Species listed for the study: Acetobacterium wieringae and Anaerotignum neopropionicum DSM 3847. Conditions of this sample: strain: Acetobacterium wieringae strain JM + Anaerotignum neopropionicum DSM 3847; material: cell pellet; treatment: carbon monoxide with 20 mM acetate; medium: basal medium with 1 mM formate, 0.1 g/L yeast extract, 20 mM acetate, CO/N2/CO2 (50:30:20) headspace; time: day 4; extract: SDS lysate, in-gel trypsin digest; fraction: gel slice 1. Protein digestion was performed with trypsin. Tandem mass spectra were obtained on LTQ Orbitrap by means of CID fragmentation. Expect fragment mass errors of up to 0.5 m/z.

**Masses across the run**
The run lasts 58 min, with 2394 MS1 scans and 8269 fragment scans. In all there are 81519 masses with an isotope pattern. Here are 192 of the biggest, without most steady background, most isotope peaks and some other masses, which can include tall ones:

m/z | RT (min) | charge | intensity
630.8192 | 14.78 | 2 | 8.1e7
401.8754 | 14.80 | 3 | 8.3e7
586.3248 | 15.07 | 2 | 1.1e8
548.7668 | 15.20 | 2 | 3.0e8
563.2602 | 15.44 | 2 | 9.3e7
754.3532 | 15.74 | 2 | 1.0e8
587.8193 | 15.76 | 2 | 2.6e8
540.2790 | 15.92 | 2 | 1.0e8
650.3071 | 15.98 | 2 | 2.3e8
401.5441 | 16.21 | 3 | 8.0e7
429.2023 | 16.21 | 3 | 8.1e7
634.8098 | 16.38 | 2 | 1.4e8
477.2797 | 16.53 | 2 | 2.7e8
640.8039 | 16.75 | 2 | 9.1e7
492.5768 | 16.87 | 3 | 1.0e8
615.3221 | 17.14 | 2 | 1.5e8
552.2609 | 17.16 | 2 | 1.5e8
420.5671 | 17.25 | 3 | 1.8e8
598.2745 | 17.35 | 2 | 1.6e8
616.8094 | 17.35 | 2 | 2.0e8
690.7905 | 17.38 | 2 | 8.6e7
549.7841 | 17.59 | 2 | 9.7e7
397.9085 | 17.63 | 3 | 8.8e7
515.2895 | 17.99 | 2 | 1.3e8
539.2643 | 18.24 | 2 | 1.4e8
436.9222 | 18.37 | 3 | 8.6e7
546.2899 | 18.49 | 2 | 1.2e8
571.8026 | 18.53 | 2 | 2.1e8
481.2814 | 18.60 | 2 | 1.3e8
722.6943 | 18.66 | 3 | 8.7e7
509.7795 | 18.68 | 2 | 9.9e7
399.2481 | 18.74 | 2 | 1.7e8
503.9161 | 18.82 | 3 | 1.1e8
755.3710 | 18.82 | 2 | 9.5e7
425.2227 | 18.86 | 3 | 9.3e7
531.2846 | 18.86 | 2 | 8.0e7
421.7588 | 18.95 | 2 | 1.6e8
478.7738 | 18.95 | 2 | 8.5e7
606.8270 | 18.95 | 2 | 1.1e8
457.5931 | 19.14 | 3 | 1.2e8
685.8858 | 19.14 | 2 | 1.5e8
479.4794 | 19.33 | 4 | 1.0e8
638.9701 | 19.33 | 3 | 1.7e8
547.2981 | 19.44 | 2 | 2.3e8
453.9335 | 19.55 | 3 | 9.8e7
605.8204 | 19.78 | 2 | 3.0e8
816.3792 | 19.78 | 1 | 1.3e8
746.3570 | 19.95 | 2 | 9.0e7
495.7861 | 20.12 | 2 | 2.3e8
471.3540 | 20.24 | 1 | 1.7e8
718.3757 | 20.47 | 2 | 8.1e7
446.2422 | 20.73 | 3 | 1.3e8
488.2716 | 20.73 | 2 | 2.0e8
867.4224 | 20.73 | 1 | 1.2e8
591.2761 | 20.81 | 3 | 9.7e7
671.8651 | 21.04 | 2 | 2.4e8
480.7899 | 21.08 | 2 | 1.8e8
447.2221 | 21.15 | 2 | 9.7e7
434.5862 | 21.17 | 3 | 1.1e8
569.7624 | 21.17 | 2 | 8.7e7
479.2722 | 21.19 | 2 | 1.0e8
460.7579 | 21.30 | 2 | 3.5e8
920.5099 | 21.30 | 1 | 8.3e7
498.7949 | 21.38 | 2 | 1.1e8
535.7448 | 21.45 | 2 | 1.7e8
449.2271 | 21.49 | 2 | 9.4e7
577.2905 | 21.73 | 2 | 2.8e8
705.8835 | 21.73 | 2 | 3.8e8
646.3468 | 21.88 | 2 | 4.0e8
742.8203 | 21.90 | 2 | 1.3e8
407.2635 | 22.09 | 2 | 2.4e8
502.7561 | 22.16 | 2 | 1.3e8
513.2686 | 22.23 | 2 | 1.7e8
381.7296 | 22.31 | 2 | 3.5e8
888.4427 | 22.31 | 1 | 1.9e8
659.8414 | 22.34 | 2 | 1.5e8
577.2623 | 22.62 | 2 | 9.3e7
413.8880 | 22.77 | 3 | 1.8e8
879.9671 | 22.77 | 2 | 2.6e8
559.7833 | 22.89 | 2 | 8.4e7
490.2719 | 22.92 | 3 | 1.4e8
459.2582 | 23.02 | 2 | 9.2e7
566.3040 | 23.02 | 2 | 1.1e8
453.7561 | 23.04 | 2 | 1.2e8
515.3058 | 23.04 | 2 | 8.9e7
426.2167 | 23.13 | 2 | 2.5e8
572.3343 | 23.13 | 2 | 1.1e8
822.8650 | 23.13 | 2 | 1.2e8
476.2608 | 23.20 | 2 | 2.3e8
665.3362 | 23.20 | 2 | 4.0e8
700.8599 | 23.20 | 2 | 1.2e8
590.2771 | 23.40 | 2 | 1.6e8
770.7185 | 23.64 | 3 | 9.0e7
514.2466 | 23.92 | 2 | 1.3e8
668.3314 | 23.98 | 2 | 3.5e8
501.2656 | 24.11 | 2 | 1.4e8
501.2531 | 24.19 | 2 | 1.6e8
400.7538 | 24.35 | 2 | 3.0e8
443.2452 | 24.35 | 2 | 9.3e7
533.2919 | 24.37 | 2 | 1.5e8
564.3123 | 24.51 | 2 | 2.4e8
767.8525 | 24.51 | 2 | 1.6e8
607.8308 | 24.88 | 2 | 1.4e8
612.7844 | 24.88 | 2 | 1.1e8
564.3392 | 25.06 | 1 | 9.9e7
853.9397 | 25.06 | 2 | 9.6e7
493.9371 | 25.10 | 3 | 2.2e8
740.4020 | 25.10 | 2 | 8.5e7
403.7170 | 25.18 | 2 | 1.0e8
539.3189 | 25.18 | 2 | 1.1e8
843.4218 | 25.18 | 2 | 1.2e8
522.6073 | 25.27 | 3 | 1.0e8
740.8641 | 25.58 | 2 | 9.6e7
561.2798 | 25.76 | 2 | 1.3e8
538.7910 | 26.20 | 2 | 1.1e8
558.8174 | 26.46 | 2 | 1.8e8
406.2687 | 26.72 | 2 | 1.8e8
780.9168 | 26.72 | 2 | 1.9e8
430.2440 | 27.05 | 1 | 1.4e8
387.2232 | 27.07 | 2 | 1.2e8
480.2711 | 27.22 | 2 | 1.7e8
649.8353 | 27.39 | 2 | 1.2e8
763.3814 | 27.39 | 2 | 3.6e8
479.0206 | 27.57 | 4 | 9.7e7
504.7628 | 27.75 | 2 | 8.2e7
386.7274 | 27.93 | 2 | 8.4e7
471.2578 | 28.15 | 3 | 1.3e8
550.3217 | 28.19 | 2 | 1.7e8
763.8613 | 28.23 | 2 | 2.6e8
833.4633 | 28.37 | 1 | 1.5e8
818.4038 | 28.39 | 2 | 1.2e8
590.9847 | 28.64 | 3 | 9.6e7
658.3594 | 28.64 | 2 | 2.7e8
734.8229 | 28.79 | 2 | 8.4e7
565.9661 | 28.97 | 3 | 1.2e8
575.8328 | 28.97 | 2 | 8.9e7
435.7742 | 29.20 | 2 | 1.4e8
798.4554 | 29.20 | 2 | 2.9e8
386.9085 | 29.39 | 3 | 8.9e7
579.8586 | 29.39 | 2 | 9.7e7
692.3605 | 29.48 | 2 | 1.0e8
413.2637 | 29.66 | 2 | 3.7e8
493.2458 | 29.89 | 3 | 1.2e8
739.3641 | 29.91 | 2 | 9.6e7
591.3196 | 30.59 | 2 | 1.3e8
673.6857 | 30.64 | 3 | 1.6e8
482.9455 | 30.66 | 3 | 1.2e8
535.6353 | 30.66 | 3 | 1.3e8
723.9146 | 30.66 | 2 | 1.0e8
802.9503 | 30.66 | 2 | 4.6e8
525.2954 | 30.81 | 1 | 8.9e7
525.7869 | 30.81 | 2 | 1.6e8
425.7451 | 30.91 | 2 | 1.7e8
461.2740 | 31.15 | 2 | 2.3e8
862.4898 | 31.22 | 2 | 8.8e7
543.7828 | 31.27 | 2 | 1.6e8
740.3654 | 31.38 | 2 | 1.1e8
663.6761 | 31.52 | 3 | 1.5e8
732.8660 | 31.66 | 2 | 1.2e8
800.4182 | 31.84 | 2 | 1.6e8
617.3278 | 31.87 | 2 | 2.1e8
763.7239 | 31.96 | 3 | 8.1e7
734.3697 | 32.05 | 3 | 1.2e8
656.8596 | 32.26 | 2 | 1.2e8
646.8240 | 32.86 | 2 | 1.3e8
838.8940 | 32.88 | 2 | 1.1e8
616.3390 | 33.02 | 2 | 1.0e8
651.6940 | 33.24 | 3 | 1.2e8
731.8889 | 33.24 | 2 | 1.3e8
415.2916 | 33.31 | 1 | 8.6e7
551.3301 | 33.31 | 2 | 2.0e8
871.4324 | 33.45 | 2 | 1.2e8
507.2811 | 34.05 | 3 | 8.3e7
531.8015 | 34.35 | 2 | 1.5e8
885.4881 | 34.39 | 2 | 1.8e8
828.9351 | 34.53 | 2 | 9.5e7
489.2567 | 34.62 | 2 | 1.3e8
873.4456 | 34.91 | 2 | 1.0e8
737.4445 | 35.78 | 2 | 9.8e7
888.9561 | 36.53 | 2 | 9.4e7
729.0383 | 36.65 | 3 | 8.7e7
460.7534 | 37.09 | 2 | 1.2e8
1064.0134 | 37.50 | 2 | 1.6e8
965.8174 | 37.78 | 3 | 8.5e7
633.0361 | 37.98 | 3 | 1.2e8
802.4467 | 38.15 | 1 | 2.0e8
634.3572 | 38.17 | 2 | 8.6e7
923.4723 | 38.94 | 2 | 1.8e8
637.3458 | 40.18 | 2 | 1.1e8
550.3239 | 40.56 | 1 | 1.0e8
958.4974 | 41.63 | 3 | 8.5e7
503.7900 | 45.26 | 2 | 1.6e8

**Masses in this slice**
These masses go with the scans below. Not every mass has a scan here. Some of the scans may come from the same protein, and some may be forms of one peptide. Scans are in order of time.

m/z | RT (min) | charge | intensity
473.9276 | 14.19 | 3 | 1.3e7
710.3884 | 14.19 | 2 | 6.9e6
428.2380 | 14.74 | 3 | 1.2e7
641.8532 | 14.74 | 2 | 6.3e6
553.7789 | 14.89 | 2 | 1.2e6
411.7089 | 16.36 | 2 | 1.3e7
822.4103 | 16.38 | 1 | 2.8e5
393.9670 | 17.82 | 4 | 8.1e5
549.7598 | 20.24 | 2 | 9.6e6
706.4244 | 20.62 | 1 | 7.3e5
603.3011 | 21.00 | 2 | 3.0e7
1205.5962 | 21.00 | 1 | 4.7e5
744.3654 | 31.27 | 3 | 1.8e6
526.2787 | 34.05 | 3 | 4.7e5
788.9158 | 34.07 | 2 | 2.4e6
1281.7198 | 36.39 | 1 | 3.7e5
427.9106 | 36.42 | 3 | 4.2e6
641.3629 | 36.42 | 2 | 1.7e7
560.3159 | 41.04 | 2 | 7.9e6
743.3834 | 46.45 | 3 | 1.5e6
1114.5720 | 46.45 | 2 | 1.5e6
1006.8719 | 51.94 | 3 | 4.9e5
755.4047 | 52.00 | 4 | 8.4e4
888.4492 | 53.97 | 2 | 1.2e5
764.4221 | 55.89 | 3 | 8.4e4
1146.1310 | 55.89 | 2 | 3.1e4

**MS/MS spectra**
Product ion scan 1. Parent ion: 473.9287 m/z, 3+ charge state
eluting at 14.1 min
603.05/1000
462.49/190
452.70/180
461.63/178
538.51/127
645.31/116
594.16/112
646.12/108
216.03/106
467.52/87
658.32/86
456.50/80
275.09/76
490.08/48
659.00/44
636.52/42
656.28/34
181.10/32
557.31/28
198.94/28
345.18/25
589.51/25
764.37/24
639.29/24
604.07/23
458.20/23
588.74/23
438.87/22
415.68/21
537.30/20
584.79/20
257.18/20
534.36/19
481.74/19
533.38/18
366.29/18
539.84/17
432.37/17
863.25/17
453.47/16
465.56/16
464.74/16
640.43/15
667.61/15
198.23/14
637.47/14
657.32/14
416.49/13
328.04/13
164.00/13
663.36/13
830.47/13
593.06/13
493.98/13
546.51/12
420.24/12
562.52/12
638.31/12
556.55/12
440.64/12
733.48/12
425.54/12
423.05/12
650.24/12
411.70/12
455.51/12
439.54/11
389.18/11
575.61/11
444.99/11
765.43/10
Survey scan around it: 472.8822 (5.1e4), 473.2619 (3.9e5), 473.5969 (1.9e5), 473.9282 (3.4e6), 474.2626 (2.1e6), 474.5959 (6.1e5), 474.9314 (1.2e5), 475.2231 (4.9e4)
Identified fragments: y2 +KK 275.09; y7 764.37; y10(2+) +IVV 538.51; y11(2+) +E 603.05; b2 +SQ 216.03; b3 +E 345.18; b4 +I 458.20; b5 +V 557.31; b6 +V 656.28; y6-H2O 645.31; b2-NH3 198.94; b6-NH3 639.29; y11-H2O(2+) or y11-NH3(2+) 594.16; y12-NH3(2+) or y12-H2O(2+) 658.32; b6 13C 657.32; y7 13C 765.43
Peptide matches:
* SQEIVVTTTADKK (very high, 99%)

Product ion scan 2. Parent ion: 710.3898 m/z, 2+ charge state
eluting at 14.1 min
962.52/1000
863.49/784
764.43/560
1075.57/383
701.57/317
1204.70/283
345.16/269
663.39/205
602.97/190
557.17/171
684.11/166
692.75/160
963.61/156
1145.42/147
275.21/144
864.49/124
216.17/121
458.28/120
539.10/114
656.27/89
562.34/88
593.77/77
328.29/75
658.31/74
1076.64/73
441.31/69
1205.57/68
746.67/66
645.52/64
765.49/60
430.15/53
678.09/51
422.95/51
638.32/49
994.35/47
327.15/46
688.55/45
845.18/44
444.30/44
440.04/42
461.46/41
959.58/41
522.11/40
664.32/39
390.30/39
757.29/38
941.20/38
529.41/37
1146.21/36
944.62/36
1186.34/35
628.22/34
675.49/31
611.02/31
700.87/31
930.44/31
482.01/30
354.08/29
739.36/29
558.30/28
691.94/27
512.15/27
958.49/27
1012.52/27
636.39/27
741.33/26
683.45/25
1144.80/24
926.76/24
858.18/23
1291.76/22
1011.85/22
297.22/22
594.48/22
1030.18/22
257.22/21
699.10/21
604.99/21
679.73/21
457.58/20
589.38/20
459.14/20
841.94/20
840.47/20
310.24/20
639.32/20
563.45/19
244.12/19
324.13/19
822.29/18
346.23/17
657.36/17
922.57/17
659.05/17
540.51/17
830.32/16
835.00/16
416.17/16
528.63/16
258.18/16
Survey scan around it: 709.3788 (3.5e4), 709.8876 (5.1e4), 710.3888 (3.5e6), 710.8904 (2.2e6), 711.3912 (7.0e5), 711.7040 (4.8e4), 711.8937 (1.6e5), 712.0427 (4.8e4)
Same neutral mass as scan 1, at another charge and at about the same time. The peaks in common include scan 1's b2, b3, b4, b5, b6, y2, y7 and y11(2+).
Identified fragments: y2 +KK 275.21; y3 +D 390.30; y5 +TA 562.34; y6 +T 663.39; y7 +T 764.43; y8 +V 863.49; y9 +V 962.52; y10 +I 1075.57; y11 +E 1204.70; y11(2+) 602.97; b2 +SQ 216.17; b3 +E 345.16; b4 +I 458.28; b5 +V 557.17; b6 +V 656.27; b9 +TTT 959.58; y2-H2O 257.22; y4-NH3 444.30; y9-H2O 944.62; b3-H2O 327.15; b4-NH3 441.31; b6-H2O 638.32; b7-H2O 739.36; b8-H2O 840.47; b10-H2O 1012.52; a4 430.15; precursor-H2O(2+) 701.57; b4 13C 459.14; b5 13C 558.30; y5 13C 563.45; b6 13C 657.36; y6 13C 664.32; y7 13C 765.49; y8 13C 864.49; y9 13C 963.61; y10 13C 1076.64; y11 13C 1205.57
Peptide matches:
* SQEIVVTTTADKK (very high, 99%)

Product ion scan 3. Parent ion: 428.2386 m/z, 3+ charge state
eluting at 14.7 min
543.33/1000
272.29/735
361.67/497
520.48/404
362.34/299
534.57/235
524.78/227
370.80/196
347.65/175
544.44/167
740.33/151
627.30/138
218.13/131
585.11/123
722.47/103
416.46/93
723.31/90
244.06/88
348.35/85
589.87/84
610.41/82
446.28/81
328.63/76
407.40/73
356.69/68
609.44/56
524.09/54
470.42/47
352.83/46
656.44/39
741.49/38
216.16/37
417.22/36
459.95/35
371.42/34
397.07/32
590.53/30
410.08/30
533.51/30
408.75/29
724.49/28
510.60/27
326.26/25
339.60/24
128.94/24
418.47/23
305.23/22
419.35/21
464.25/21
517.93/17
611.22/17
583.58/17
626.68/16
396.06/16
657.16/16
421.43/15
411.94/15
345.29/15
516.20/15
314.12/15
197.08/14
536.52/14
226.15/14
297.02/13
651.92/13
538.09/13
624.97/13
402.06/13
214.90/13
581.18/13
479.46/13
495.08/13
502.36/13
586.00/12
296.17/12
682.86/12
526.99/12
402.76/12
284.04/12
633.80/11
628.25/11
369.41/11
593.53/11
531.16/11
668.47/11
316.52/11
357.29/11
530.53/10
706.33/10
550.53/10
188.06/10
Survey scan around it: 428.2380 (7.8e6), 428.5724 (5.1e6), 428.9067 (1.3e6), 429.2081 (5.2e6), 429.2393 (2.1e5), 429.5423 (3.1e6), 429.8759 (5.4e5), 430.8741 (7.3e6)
Identified fragments: y2 +AK 218.13; y4 +VE 446.28; y5 +P 543.33; y5(2+) 272.29; y6 +L 656.44; y6(2+) 328.63; y10(2+) 534.57; y11(2+) +T 585.11; b2 +NT 216.16; b6 627.30; b7 +L 740.33; b7(2+) 370.80; b10(2+) +PVE 533.51; b3-H2O 326.26; b7-H2O(2+) 361.67; y5 13C 544.44; b6 13C 628.25; b7 13C 741.49
Peptide matches:
* NTKPGELPVEAK (very high, 99%)

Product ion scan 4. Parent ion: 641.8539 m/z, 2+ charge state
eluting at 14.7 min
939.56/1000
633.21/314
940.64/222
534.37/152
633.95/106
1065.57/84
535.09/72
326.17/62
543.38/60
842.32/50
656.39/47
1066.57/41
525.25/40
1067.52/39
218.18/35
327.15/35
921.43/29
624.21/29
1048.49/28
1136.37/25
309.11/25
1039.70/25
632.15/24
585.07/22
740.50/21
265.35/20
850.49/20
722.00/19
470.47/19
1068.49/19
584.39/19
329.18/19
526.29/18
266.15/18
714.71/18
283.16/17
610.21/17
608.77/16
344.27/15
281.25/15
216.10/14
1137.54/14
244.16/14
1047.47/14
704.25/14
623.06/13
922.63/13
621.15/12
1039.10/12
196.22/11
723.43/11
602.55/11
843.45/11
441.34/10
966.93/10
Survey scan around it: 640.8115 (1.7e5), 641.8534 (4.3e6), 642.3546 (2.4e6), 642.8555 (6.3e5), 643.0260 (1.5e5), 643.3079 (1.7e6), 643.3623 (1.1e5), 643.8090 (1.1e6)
The same neutral mass as scan 3, at another charge and at about the same time. The peaks in common include that scan's b7, y2, y5, y6, y10(2+) and y11(2+).
Identified fragments: y2 +AK 218.18; y5 +PVE 543.38; y6 +L 656.39; y8 +GE 842.32; y9 +P 939.56; y10(2+) +K 534.37; y11(2+) +T 585.07; b7 740.50; b10 +PVE 1065.57; y9-H2O 921.43; b3-H2O 326.17; b10-NH3 1048.49; precursor-H2O(2+) 633.21; y8 13C 843.45; y9-H2O 13C 922.63; y9 13C 940.64; b10 13C 1066.57
Peptide matches:
* NTKPGELPVEAK (very high, 99%)

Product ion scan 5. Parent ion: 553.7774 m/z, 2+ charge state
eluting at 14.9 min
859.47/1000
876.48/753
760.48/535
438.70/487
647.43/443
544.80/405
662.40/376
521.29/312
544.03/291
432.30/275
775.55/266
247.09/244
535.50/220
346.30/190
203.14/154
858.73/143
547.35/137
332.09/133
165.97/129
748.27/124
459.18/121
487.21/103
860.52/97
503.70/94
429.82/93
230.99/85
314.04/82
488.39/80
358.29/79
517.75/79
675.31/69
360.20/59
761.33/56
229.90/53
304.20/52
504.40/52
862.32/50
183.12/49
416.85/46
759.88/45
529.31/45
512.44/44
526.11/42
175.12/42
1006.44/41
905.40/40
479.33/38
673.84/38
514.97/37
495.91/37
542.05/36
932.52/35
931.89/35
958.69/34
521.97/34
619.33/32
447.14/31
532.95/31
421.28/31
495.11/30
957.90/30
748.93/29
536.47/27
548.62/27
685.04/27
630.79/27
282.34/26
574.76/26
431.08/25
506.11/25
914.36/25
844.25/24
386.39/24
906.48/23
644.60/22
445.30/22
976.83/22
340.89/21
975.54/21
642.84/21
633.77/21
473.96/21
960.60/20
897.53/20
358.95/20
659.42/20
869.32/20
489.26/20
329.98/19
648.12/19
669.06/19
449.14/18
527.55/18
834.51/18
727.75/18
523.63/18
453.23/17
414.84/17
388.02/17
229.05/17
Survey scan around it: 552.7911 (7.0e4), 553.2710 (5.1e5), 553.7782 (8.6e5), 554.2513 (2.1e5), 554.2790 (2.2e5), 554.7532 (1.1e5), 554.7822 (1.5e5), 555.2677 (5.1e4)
Identified fragments: y1 +R 175.12; y3 +KE 432.30; y4 +D 547.35; y5 +D 662.40; y6 +L 775.55; y7 +T 876.48; y7(2+) 438.70; y8 +V 975.54; b4 445.30; b6 +DD 675.31; b8 +KE 932.52; y4-H2O 529.31; y7-NH3 859.47; y7-H2O(2+) 429.82; a2 203.14; b3 or y5(2+) 332.09; precursor-H2O(2+) 544.80; y7-NH3 13C 860.52
Peptide matches:
* MVTLDDKER (very high, 99%)

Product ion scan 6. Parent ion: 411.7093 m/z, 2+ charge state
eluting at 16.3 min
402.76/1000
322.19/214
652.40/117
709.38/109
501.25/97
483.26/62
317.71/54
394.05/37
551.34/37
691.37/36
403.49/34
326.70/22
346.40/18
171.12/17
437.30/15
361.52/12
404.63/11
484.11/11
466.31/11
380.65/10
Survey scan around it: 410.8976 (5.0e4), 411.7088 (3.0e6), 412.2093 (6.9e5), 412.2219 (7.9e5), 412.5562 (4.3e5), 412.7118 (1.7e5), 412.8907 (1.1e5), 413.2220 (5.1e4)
Identified fragments: y2 +FR 322.19; y3 +D 437.30; y4 +N 551.34; y5 +T 652.40; y5(2+) 326.70; y6 +G 709.38; b2 +IG 171.12; b5 +TND 501.25; y5-H2O(2+) 317.71; y6-H2O 691.37; b5-H2O 483.26; precursor-H2O(2+) 402.76; b5-H2O 13C 484.11
Peptide matches:
* IGTNDFR (very high, 99%)

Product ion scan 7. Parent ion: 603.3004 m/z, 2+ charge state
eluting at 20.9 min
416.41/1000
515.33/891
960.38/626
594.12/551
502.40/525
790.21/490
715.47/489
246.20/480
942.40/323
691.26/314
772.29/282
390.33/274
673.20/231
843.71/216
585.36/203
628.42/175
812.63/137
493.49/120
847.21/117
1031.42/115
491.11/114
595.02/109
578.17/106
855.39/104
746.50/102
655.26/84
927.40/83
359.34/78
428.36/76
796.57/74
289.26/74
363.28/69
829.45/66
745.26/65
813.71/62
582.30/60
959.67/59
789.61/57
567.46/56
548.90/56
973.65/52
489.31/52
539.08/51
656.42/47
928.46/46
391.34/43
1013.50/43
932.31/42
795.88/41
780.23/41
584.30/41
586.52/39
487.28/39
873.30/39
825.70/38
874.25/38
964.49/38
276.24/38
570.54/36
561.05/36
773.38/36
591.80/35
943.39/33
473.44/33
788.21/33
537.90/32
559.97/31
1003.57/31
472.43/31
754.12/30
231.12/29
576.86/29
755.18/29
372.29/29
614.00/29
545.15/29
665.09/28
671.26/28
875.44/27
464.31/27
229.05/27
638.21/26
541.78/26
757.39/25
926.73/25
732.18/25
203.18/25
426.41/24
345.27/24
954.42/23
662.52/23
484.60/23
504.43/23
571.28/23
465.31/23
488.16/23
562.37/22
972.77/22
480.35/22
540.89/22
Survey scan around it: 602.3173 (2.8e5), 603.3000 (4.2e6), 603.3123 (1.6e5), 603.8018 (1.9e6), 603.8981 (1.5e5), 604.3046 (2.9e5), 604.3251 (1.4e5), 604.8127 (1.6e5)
Identified fragments: y2 +AR 246.20; y3 +I 359.34; y4 +G 416.41; y5 +V 515.33; y6 +I 628.42; y7 +S 715.47; y9(2+) +C(cam)Q 502.40; b4 491.11; b5 +S 578.17; b6 +I 691.26; b7 +V 790.21; b8 +G 847.21; b9 +I 960.38; b10 +A 1031.42; y9-H2O(2+) 493.49; b6-H2O 673.20; b7-H2O 772.29; b9-H2O 942.40; b10-H2O 1013.50; precursor-H2O(2+) 594.12
Peptide matches:
* SDC(cam)QSIVGIAR (very high, 99%)

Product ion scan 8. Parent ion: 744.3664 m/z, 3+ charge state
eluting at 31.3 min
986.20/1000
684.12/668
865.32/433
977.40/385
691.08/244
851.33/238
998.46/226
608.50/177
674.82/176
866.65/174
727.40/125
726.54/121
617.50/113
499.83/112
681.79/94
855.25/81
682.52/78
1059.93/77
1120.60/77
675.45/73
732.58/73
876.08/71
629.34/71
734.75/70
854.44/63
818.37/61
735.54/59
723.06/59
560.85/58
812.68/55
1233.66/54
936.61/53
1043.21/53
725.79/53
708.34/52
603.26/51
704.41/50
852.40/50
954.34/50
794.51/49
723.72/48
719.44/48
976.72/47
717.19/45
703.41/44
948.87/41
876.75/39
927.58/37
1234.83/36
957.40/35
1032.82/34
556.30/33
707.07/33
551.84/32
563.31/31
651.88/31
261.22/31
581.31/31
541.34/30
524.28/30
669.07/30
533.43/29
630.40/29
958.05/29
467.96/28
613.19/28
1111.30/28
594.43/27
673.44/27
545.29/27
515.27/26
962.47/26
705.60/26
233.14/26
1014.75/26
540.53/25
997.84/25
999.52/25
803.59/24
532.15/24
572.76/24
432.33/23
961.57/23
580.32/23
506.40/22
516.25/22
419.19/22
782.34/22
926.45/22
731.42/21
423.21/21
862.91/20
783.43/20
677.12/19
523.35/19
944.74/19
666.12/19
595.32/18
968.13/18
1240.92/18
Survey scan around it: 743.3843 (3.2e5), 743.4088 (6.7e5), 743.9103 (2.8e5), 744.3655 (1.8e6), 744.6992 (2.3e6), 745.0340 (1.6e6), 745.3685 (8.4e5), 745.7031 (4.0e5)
Identified fragments: y8 794.51; y9 +G 851.33; y10 +M(ox) 998.46; y10(2+) 499.83; y14(2+) 684.12; b7 865.32; b8 +P 962.47; b10 +GT 1120.60; b11 +I 1233.66; b11(2+) 617.50; b12(2+) +M(ox) 691.08; y14-H2O(2+) 674.82; b12-H2O(2+) 681.79; a2 233.14; y6 or b11-H2O(2+) 608.50; y19(2+) or b18(2+) 986.20; y9 13C 852.40; y10 13C 999.52; b11 13C 1234.83
Peptide matches:
* IFGYDRIPGTIM(ox)GGETM(ox)VGGK (very high, 99%)

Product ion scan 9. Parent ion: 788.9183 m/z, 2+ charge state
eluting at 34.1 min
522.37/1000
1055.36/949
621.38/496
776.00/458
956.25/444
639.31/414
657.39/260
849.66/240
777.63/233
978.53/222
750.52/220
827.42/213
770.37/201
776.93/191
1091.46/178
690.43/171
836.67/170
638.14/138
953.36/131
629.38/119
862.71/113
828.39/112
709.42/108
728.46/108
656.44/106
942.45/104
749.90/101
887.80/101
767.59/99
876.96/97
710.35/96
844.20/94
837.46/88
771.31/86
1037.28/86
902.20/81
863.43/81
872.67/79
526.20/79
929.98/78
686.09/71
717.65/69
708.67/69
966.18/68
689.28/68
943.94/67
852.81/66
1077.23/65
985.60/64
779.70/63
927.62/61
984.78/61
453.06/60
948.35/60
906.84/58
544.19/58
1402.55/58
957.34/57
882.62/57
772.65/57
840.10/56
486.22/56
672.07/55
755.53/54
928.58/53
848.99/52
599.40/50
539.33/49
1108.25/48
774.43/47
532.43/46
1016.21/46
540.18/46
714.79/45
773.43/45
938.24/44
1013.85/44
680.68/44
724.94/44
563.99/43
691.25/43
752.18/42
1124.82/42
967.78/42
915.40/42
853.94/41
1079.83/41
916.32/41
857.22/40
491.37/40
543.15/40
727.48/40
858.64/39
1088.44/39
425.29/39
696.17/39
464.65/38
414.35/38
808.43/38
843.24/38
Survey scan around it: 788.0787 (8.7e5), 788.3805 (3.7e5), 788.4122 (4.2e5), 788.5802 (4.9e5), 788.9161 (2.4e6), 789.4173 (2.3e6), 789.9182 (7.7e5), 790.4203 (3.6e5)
Identified fragments: y3 +SYR 425.29; y4 +P 522.37; y5 +V 621.38; y6 +E 750.52; y7 +V 849.66; y8 +E 978.53; y9 +L 1091.46; b5 486.22; b6 +L 599.40; b7 +E 728.46; b8 +V 827.42; b9 +E 956.25; b10 +V 1055.36; b8 13C 828.39; b9 13C 957.34
Peptide matches:
* ISDAVLEVEVPSYR (very high, 99%)

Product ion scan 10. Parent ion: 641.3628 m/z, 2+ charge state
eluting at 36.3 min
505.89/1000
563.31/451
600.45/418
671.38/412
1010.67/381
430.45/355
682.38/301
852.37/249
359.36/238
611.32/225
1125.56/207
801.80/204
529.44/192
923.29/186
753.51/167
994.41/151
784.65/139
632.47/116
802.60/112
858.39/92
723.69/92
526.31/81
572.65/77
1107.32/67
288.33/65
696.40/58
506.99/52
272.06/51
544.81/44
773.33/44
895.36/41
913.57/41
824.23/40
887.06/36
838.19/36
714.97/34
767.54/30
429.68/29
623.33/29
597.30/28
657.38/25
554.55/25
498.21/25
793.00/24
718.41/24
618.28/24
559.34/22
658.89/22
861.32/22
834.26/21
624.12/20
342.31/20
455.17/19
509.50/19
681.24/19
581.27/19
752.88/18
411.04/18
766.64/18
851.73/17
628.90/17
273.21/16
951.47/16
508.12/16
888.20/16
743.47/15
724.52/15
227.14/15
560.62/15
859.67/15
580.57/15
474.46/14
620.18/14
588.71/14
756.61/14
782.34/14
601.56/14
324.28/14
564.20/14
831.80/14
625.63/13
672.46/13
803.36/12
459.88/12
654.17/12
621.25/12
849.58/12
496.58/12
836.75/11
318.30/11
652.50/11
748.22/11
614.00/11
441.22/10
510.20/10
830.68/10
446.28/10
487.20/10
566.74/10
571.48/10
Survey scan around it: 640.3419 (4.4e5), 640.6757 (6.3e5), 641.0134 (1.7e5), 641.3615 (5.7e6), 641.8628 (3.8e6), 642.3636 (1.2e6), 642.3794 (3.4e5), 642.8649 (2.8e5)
Identified fragments: y2 +LR 288.33; y3 +A 359.36; y4 +A 430.45; y5 +V 529.44; y6 +A 600.45; y7 +A 671.38; y8 +L 784.65; y9 +E 913.57; y10 +P 1010.67; y10(2+) 505.89; y11 +D 1125.56; y11(2+) 563.31; b3 +GVD 272.06; b5 +PE 498.21; b6 +L 611.32; b7 +A 682.38; b8 +A 753.51; b9 +V 852.37; b10 +A 923.29; b11 +A 994.41; y8-NH3 767.54; precursor-H2O(2+) 632.47; y6 13C 601.56; y7 13C 672.46
Peptide matches:
* GVDPELAAVAALR (very high, 99%)

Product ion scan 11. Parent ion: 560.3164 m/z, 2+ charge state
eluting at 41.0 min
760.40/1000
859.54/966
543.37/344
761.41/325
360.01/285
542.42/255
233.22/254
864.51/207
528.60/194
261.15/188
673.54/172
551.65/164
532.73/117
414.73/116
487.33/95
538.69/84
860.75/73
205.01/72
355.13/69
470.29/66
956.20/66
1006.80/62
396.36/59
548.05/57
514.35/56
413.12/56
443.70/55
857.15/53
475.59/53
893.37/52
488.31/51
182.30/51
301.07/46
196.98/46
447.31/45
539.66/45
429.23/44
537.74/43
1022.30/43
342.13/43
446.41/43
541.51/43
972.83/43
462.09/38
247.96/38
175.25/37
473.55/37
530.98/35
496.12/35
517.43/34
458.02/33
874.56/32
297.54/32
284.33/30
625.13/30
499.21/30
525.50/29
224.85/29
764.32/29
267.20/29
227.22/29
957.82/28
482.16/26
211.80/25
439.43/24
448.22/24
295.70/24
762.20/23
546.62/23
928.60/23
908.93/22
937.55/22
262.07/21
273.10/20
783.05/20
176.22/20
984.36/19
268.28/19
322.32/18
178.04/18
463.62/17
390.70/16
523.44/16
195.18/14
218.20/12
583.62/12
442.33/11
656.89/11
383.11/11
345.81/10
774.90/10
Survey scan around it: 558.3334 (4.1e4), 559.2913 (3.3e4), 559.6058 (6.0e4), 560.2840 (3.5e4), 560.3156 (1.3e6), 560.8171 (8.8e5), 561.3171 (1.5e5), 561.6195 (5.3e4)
Identified fragments: y3 +WLK 446.41; y5 +LN 673.54; y6 +S 760.40; y7 +V 859.54; b2 +M(ox)L 261.15; b3 +V 360.01; b4 +S 447.31; b3-H2O 342.13; b5-H2O 542.42; a2 233.22; y4-NH3 or b5-NH3 543.37; precursor-H2O(2+) 551.65; y6 13C 761.41
Peptide matches:
* M(ox)LVSLNWLK (very high, 99%)

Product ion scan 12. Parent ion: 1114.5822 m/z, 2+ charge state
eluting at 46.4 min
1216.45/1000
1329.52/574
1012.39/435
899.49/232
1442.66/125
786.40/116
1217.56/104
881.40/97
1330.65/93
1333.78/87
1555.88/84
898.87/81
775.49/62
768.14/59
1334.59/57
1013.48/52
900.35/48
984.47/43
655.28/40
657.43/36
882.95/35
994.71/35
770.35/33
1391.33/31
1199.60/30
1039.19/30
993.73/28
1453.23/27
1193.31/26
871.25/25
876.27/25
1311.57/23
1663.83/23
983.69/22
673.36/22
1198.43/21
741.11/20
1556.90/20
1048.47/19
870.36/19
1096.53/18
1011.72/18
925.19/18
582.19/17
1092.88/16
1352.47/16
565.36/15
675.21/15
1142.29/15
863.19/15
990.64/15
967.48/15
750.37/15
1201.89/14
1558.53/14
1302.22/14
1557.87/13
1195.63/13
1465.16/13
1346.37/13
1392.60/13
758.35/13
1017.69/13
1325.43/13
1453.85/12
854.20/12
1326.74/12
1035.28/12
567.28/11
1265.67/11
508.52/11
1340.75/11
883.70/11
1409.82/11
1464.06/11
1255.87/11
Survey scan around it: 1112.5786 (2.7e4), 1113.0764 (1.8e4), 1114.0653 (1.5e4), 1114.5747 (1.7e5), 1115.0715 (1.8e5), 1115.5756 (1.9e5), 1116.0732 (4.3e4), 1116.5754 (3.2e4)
Identified fragments: y7 775.49; y8 +T 876.27; y11 +PEN 1216.45; y12 +L 1329.52; y13 +I 1442.66; y14 +L 1555.88; y18(2+) 993.73; b6 673.36; b7 +L 786.40; b8 +I 899.49; b9 +L 1012.39; b15 1663.83; y11-H2O 1198.43; y11-NH3 1199.60; y12-H2O 1311.57; b6-H2O 655.28; b8-H2O 881.40; b9-H2O 994.71; b8 13C 900.35; b9 13C 1013.48; y11 13C 1217.56; y12 13C 1330.65; y14 13C 1556.90
Peptide matches:
* EIMEGILILPENTPLGM(ox)DAR (high, 90%)

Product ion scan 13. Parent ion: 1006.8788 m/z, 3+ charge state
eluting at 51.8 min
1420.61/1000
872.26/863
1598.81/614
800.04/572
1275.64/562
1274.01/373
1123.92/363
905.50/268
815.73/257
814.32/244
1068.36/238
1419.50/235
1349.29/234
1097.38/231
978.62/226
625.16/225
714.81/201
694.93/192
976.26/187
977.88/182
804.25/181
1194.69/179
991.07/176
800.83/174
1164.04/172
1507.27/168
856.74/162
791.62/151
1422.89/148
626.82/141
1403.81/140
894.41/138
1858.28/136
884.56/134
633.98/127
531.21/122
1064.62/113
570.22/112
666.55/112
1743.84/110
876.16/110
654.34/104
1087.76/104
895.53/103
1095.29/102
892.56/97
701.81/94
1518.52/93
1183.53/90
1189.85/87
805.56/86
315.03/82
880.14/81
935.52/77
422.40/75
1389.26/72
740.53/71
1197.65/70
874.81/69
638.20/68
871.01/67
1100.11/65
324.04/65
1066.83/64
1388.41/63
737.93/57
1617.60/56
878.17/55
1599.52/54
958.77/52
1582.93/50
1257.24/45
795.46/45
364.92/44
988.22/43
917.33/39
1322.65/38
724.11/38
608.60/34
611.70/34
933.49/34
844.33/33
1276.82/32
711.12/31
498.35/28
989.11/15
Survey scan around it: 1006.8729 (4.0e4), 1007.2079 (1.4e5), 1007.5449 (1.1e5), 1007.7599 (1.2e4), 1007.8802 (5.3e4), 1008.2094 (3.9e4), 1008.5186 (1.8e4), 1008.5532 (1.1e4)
Identified fragments: y7 894.41; y9 +LG 1064.62; y11 +NP 1275.64; y12(2+) +I 694.93; y14 +PL 1598.81; y14(2+) 800.04; y15(2+) +I 856.74; y25(2+) 1389.26; b11 1194.69; b13 +LI 1420.61; b13(2+) 711.12; b16 +PLI 1743.84; b16(2+) 872.26; b17 +N 1858.28; b18(2+) +P 977.88; b25(2+) 1349.29; b26(2+) +M(ox) 1422.89; y8-H2O 933.49; b13-H2O(2+) 701.81; a5 498.35; y11 13C 1276.82
Peptide matches:
* LQGLNTQLPDNLIPLINPLGEENSIM(ox)R (high, 90%)

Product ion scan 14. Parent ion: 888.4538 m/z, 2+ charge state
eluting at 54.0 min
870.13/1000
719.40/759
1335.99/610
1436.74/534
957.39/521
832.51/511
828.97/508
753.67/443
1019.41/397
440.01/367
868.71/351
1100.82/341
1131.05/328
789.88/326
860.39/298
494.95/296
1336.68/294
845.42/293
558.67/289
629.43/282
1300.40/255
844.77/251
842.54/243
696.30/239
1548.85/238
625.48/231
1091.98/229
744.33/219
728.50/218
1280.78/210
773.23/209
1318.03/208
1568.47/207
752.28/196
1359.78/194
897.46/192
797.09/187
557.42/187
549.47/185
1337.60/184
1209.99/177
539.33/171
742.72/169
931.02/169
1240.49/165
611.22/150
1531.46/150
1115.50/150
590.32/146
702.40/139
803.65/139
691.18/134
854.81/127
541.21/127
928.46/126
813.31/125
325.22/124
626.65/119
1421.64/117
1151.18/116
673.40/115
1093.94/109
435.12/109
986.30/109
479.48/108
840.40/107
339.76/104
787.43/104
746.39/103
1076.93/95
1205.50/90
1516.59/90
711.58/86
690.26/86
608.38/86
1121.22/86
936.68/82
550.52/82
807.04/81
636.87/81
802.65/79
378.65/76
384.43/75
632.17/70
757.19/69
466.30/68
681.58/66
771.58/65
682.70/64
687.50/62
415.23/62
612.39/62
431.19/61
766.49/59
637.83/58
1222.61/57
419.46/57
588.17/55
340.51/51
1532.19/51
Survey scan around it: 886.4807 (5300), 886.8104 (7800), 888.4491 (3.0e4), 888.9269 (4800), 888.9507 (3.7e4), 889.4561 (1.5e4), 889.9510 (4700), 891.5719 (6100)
Identified fragments: y12 1336.68; y14 +LV 1548.85; b6 625.48; b8 +GY 845.42; b11 +FET 1222.61; b13 +LT 1436.74; y7-H2O 766.49; b5-H2O 479.48; b6-NH3 608.38; b6 13C 626.65; y12 13C 1337.60
Peptide matches:
* NILVGQGYFETLTSSF (high, 95%)

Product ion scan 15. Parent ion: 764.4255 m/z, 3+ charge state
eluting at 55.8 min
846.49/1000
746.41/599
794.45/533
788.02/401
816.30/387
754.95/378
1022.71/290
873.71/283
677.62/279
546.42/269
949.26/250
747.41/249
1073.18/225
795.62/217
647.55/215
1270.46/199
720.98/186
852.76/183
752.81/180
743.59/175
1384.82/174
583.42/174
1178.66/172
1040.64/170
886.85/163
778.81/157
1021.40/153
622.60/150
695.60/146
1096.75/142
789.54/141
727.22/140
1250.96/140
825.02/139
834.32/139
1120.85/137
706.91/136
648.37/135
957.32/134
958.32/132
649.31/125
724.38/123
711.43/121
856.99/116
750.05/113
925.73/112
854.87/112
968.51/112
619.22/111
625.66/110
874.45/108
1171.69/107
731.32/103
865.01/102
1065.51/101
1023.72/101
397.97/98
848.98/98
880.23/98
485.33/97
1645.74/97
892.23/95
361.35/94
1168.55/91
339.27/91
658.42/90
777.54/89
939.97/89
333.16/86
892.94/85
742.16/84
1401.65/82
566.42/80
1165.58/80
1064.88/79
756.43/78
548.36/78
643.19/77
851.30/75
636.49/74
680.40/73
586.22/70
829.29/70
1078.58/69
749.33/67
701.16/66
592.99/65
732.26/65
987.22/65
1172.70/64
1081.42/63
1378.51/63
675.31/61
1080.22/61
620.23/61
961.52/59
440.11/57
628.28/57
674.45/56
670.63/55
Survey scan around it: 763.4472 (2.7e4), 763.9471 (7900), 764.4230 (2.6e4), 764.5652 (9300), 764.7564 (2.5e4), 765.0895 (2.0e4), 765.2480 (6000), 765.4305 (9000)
Identified fragments: y3 +ITK 361.35; y5 +GQ 546.42; y6 +T 647.55; y7 +F 794.45; y7(2+) 397.97; y10 +VNI 1120.85; y15(2+) 825.02; y16(2+) +V 874.45; y20(2+) 1096.75; b11 1171.69; b13 +VN 1384.82; b16(2+) +IFT 873.71; b19(2+) +GQI 1022.71; b20(2+) +T 1073.18; y7-NH3 777.54; y15-H2O(2+) 816.30; b18-H2O(2+) 957.32; y7 13C 795.62; b11 13C 1172.70
Peptide matches:
* VETLTVVSENVVNIFTGQITK (very high, 99%)

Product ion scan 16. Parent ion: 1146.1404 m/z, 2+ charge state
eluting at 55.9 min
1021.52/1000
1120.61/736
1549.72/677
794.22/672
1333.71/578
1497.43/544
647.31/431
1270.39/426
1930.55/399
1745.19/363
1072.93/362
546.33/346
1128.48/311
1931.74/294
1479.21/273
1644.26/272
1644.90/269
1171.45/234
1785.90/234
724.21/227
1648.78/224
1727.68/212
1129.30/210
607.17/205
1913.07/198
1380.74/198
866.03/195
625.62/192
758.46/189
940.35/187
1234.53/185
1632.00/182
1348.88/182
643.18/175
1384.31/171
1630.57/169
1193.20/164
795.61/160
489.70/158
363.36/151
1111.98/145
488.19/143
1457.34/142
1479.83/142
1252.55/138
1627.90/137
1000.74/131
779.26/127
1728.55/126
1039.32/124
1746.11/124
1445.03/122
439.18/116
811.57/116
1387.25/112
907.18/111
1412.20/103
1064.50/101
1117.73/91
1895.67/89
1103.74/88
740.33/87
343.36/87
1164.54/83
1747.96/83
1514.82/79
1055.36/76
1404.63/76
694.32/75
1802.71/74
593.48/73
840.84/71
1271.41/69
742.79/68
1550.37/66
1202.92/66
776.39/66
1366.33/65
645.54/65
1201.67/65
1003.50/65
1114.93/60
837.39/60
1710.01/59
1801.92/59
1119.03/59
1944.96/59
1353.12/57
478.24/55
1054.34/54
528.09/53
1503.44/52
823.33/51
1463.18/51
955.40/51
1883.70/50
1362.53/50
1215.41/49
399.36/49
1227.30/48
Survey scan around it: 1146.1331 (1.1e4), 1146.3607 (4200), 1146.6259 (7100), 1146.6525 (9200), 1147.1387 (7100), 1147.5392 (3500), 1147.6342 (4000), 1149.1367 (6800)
The same neutral mass as scan 15, in a different charge state and at about the same time. Recurring here: that scan's b11, y5, y6, y7 and y10.
Identified fragments: y5 546.33; y6 +T 647.31; y7 +F 794.22; y9 +NI 1021.52; y10 +V 1120.61; y12 +NV 1333.71; y14 +SE 1549.72; y15 +V 1648.78; y16 +V 1747.96; b6 643.18; b11 1171.45; b12 +V 1270.39; b15 +NIF 1644.90; b17 +TG 1802.71; y5-H2O 528.09; y7-H2O 776.39; y9-H2O 1003.50; y11-H2O 1201.67; y18-NH3 1944.96; b7-H2O 724.21; b8-H2O 811.57; b9-H2O 940.35; b10-H2O 1054.34; b10-NH3 1055.36; b12-H2O 1252.55; b14-H2O 1479.83; b15-NH3 1627.90; b17-NH3 1785.90; b18-H2O 1913.07; b12 13C 1271.41
Peptide matches:
* VETLTVVSENVVNIFTGQITK (high, 90%)

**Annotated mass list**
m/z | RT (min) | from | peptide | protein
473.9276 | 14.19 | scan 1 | SQEIVVTTTADKK | pheT
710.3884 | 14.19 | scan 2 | SQEIVVTTTADKK | pheT
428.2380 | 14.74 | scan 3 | NTKPGELPVEAK | pheT
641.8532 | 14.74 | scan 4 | NTKPGELPVEAK | pheT
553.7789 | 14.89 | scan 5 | MVTLDDKER | pheT
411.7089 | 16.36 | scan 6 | IGTNDFR | pheT
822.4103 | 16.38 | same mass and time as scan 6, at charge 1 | IGTNDFR | pheT
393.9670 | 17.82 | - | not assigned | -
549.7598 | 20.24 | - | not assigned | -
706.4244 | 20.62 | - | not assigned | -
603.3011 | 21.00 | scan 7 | SDC(cam)QSIVGIAR | pheT
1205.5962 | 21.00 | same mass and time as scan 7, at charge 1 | SDC(cam)QSIVGIAR | pheT
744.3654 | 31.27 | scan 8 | IFGYDRIPGTIM(ox)GGETM(ox)VGGK | pheT
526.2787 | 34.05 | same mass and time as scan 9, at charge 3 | ISDAVLEVEVPSYR | pheT
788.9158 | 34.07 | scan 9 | ISDAVLEVEVPSYR | pheT
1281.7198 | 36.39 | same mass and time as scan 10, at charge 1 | GVDPELAAVAALR | pheT
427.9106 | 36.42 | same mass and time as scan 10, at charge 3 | GVDPELAAVAALR | pheT
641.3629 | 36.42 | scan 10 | GVDPELAAVAALR | pheT
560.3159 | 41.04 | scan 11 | M(ox)LVSLNWLK | pheT
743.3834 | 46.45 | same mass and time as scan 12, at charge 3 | EIMEGILILPENTPLGM(ox)DAR | pheT
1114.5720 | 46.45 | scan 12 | EIMEGILILPENTPLGM(ox)DAR | pheT
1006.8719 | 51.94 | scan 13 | LQGLNTQLPDNLIPLINPLGEENSIM(ox)R | pheT
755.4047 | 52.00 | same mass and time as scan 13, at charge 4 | LQGLNTQLPDNLIPLINPLGEENSIM(ox)R | pheT
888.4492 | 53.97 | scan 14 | NILVGQGYFETLTSSF | pheT
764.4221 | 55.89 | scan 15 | VETLTVVSENVVNIFTGQITK | pheT
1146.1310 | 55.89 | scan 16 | VETLTVVSENVVNIFTGQITK | pheT

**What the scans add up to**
- Scans 1, 2, 3, 4, 5, 6, 7, 8, 9, 10, 11, 12, 13, 14, 15 and 16: 13 peptides of Phenylalanine--tRNA ligase beta subunit (pheT, A0ABY6HKW3). These scans cover residues 1-9, 32-52, 104-110, 134-153, 172-182, 281-302, 370-382, 446-459, 475-495, 507-522, 528-554 and 588-599 of its 793 residues.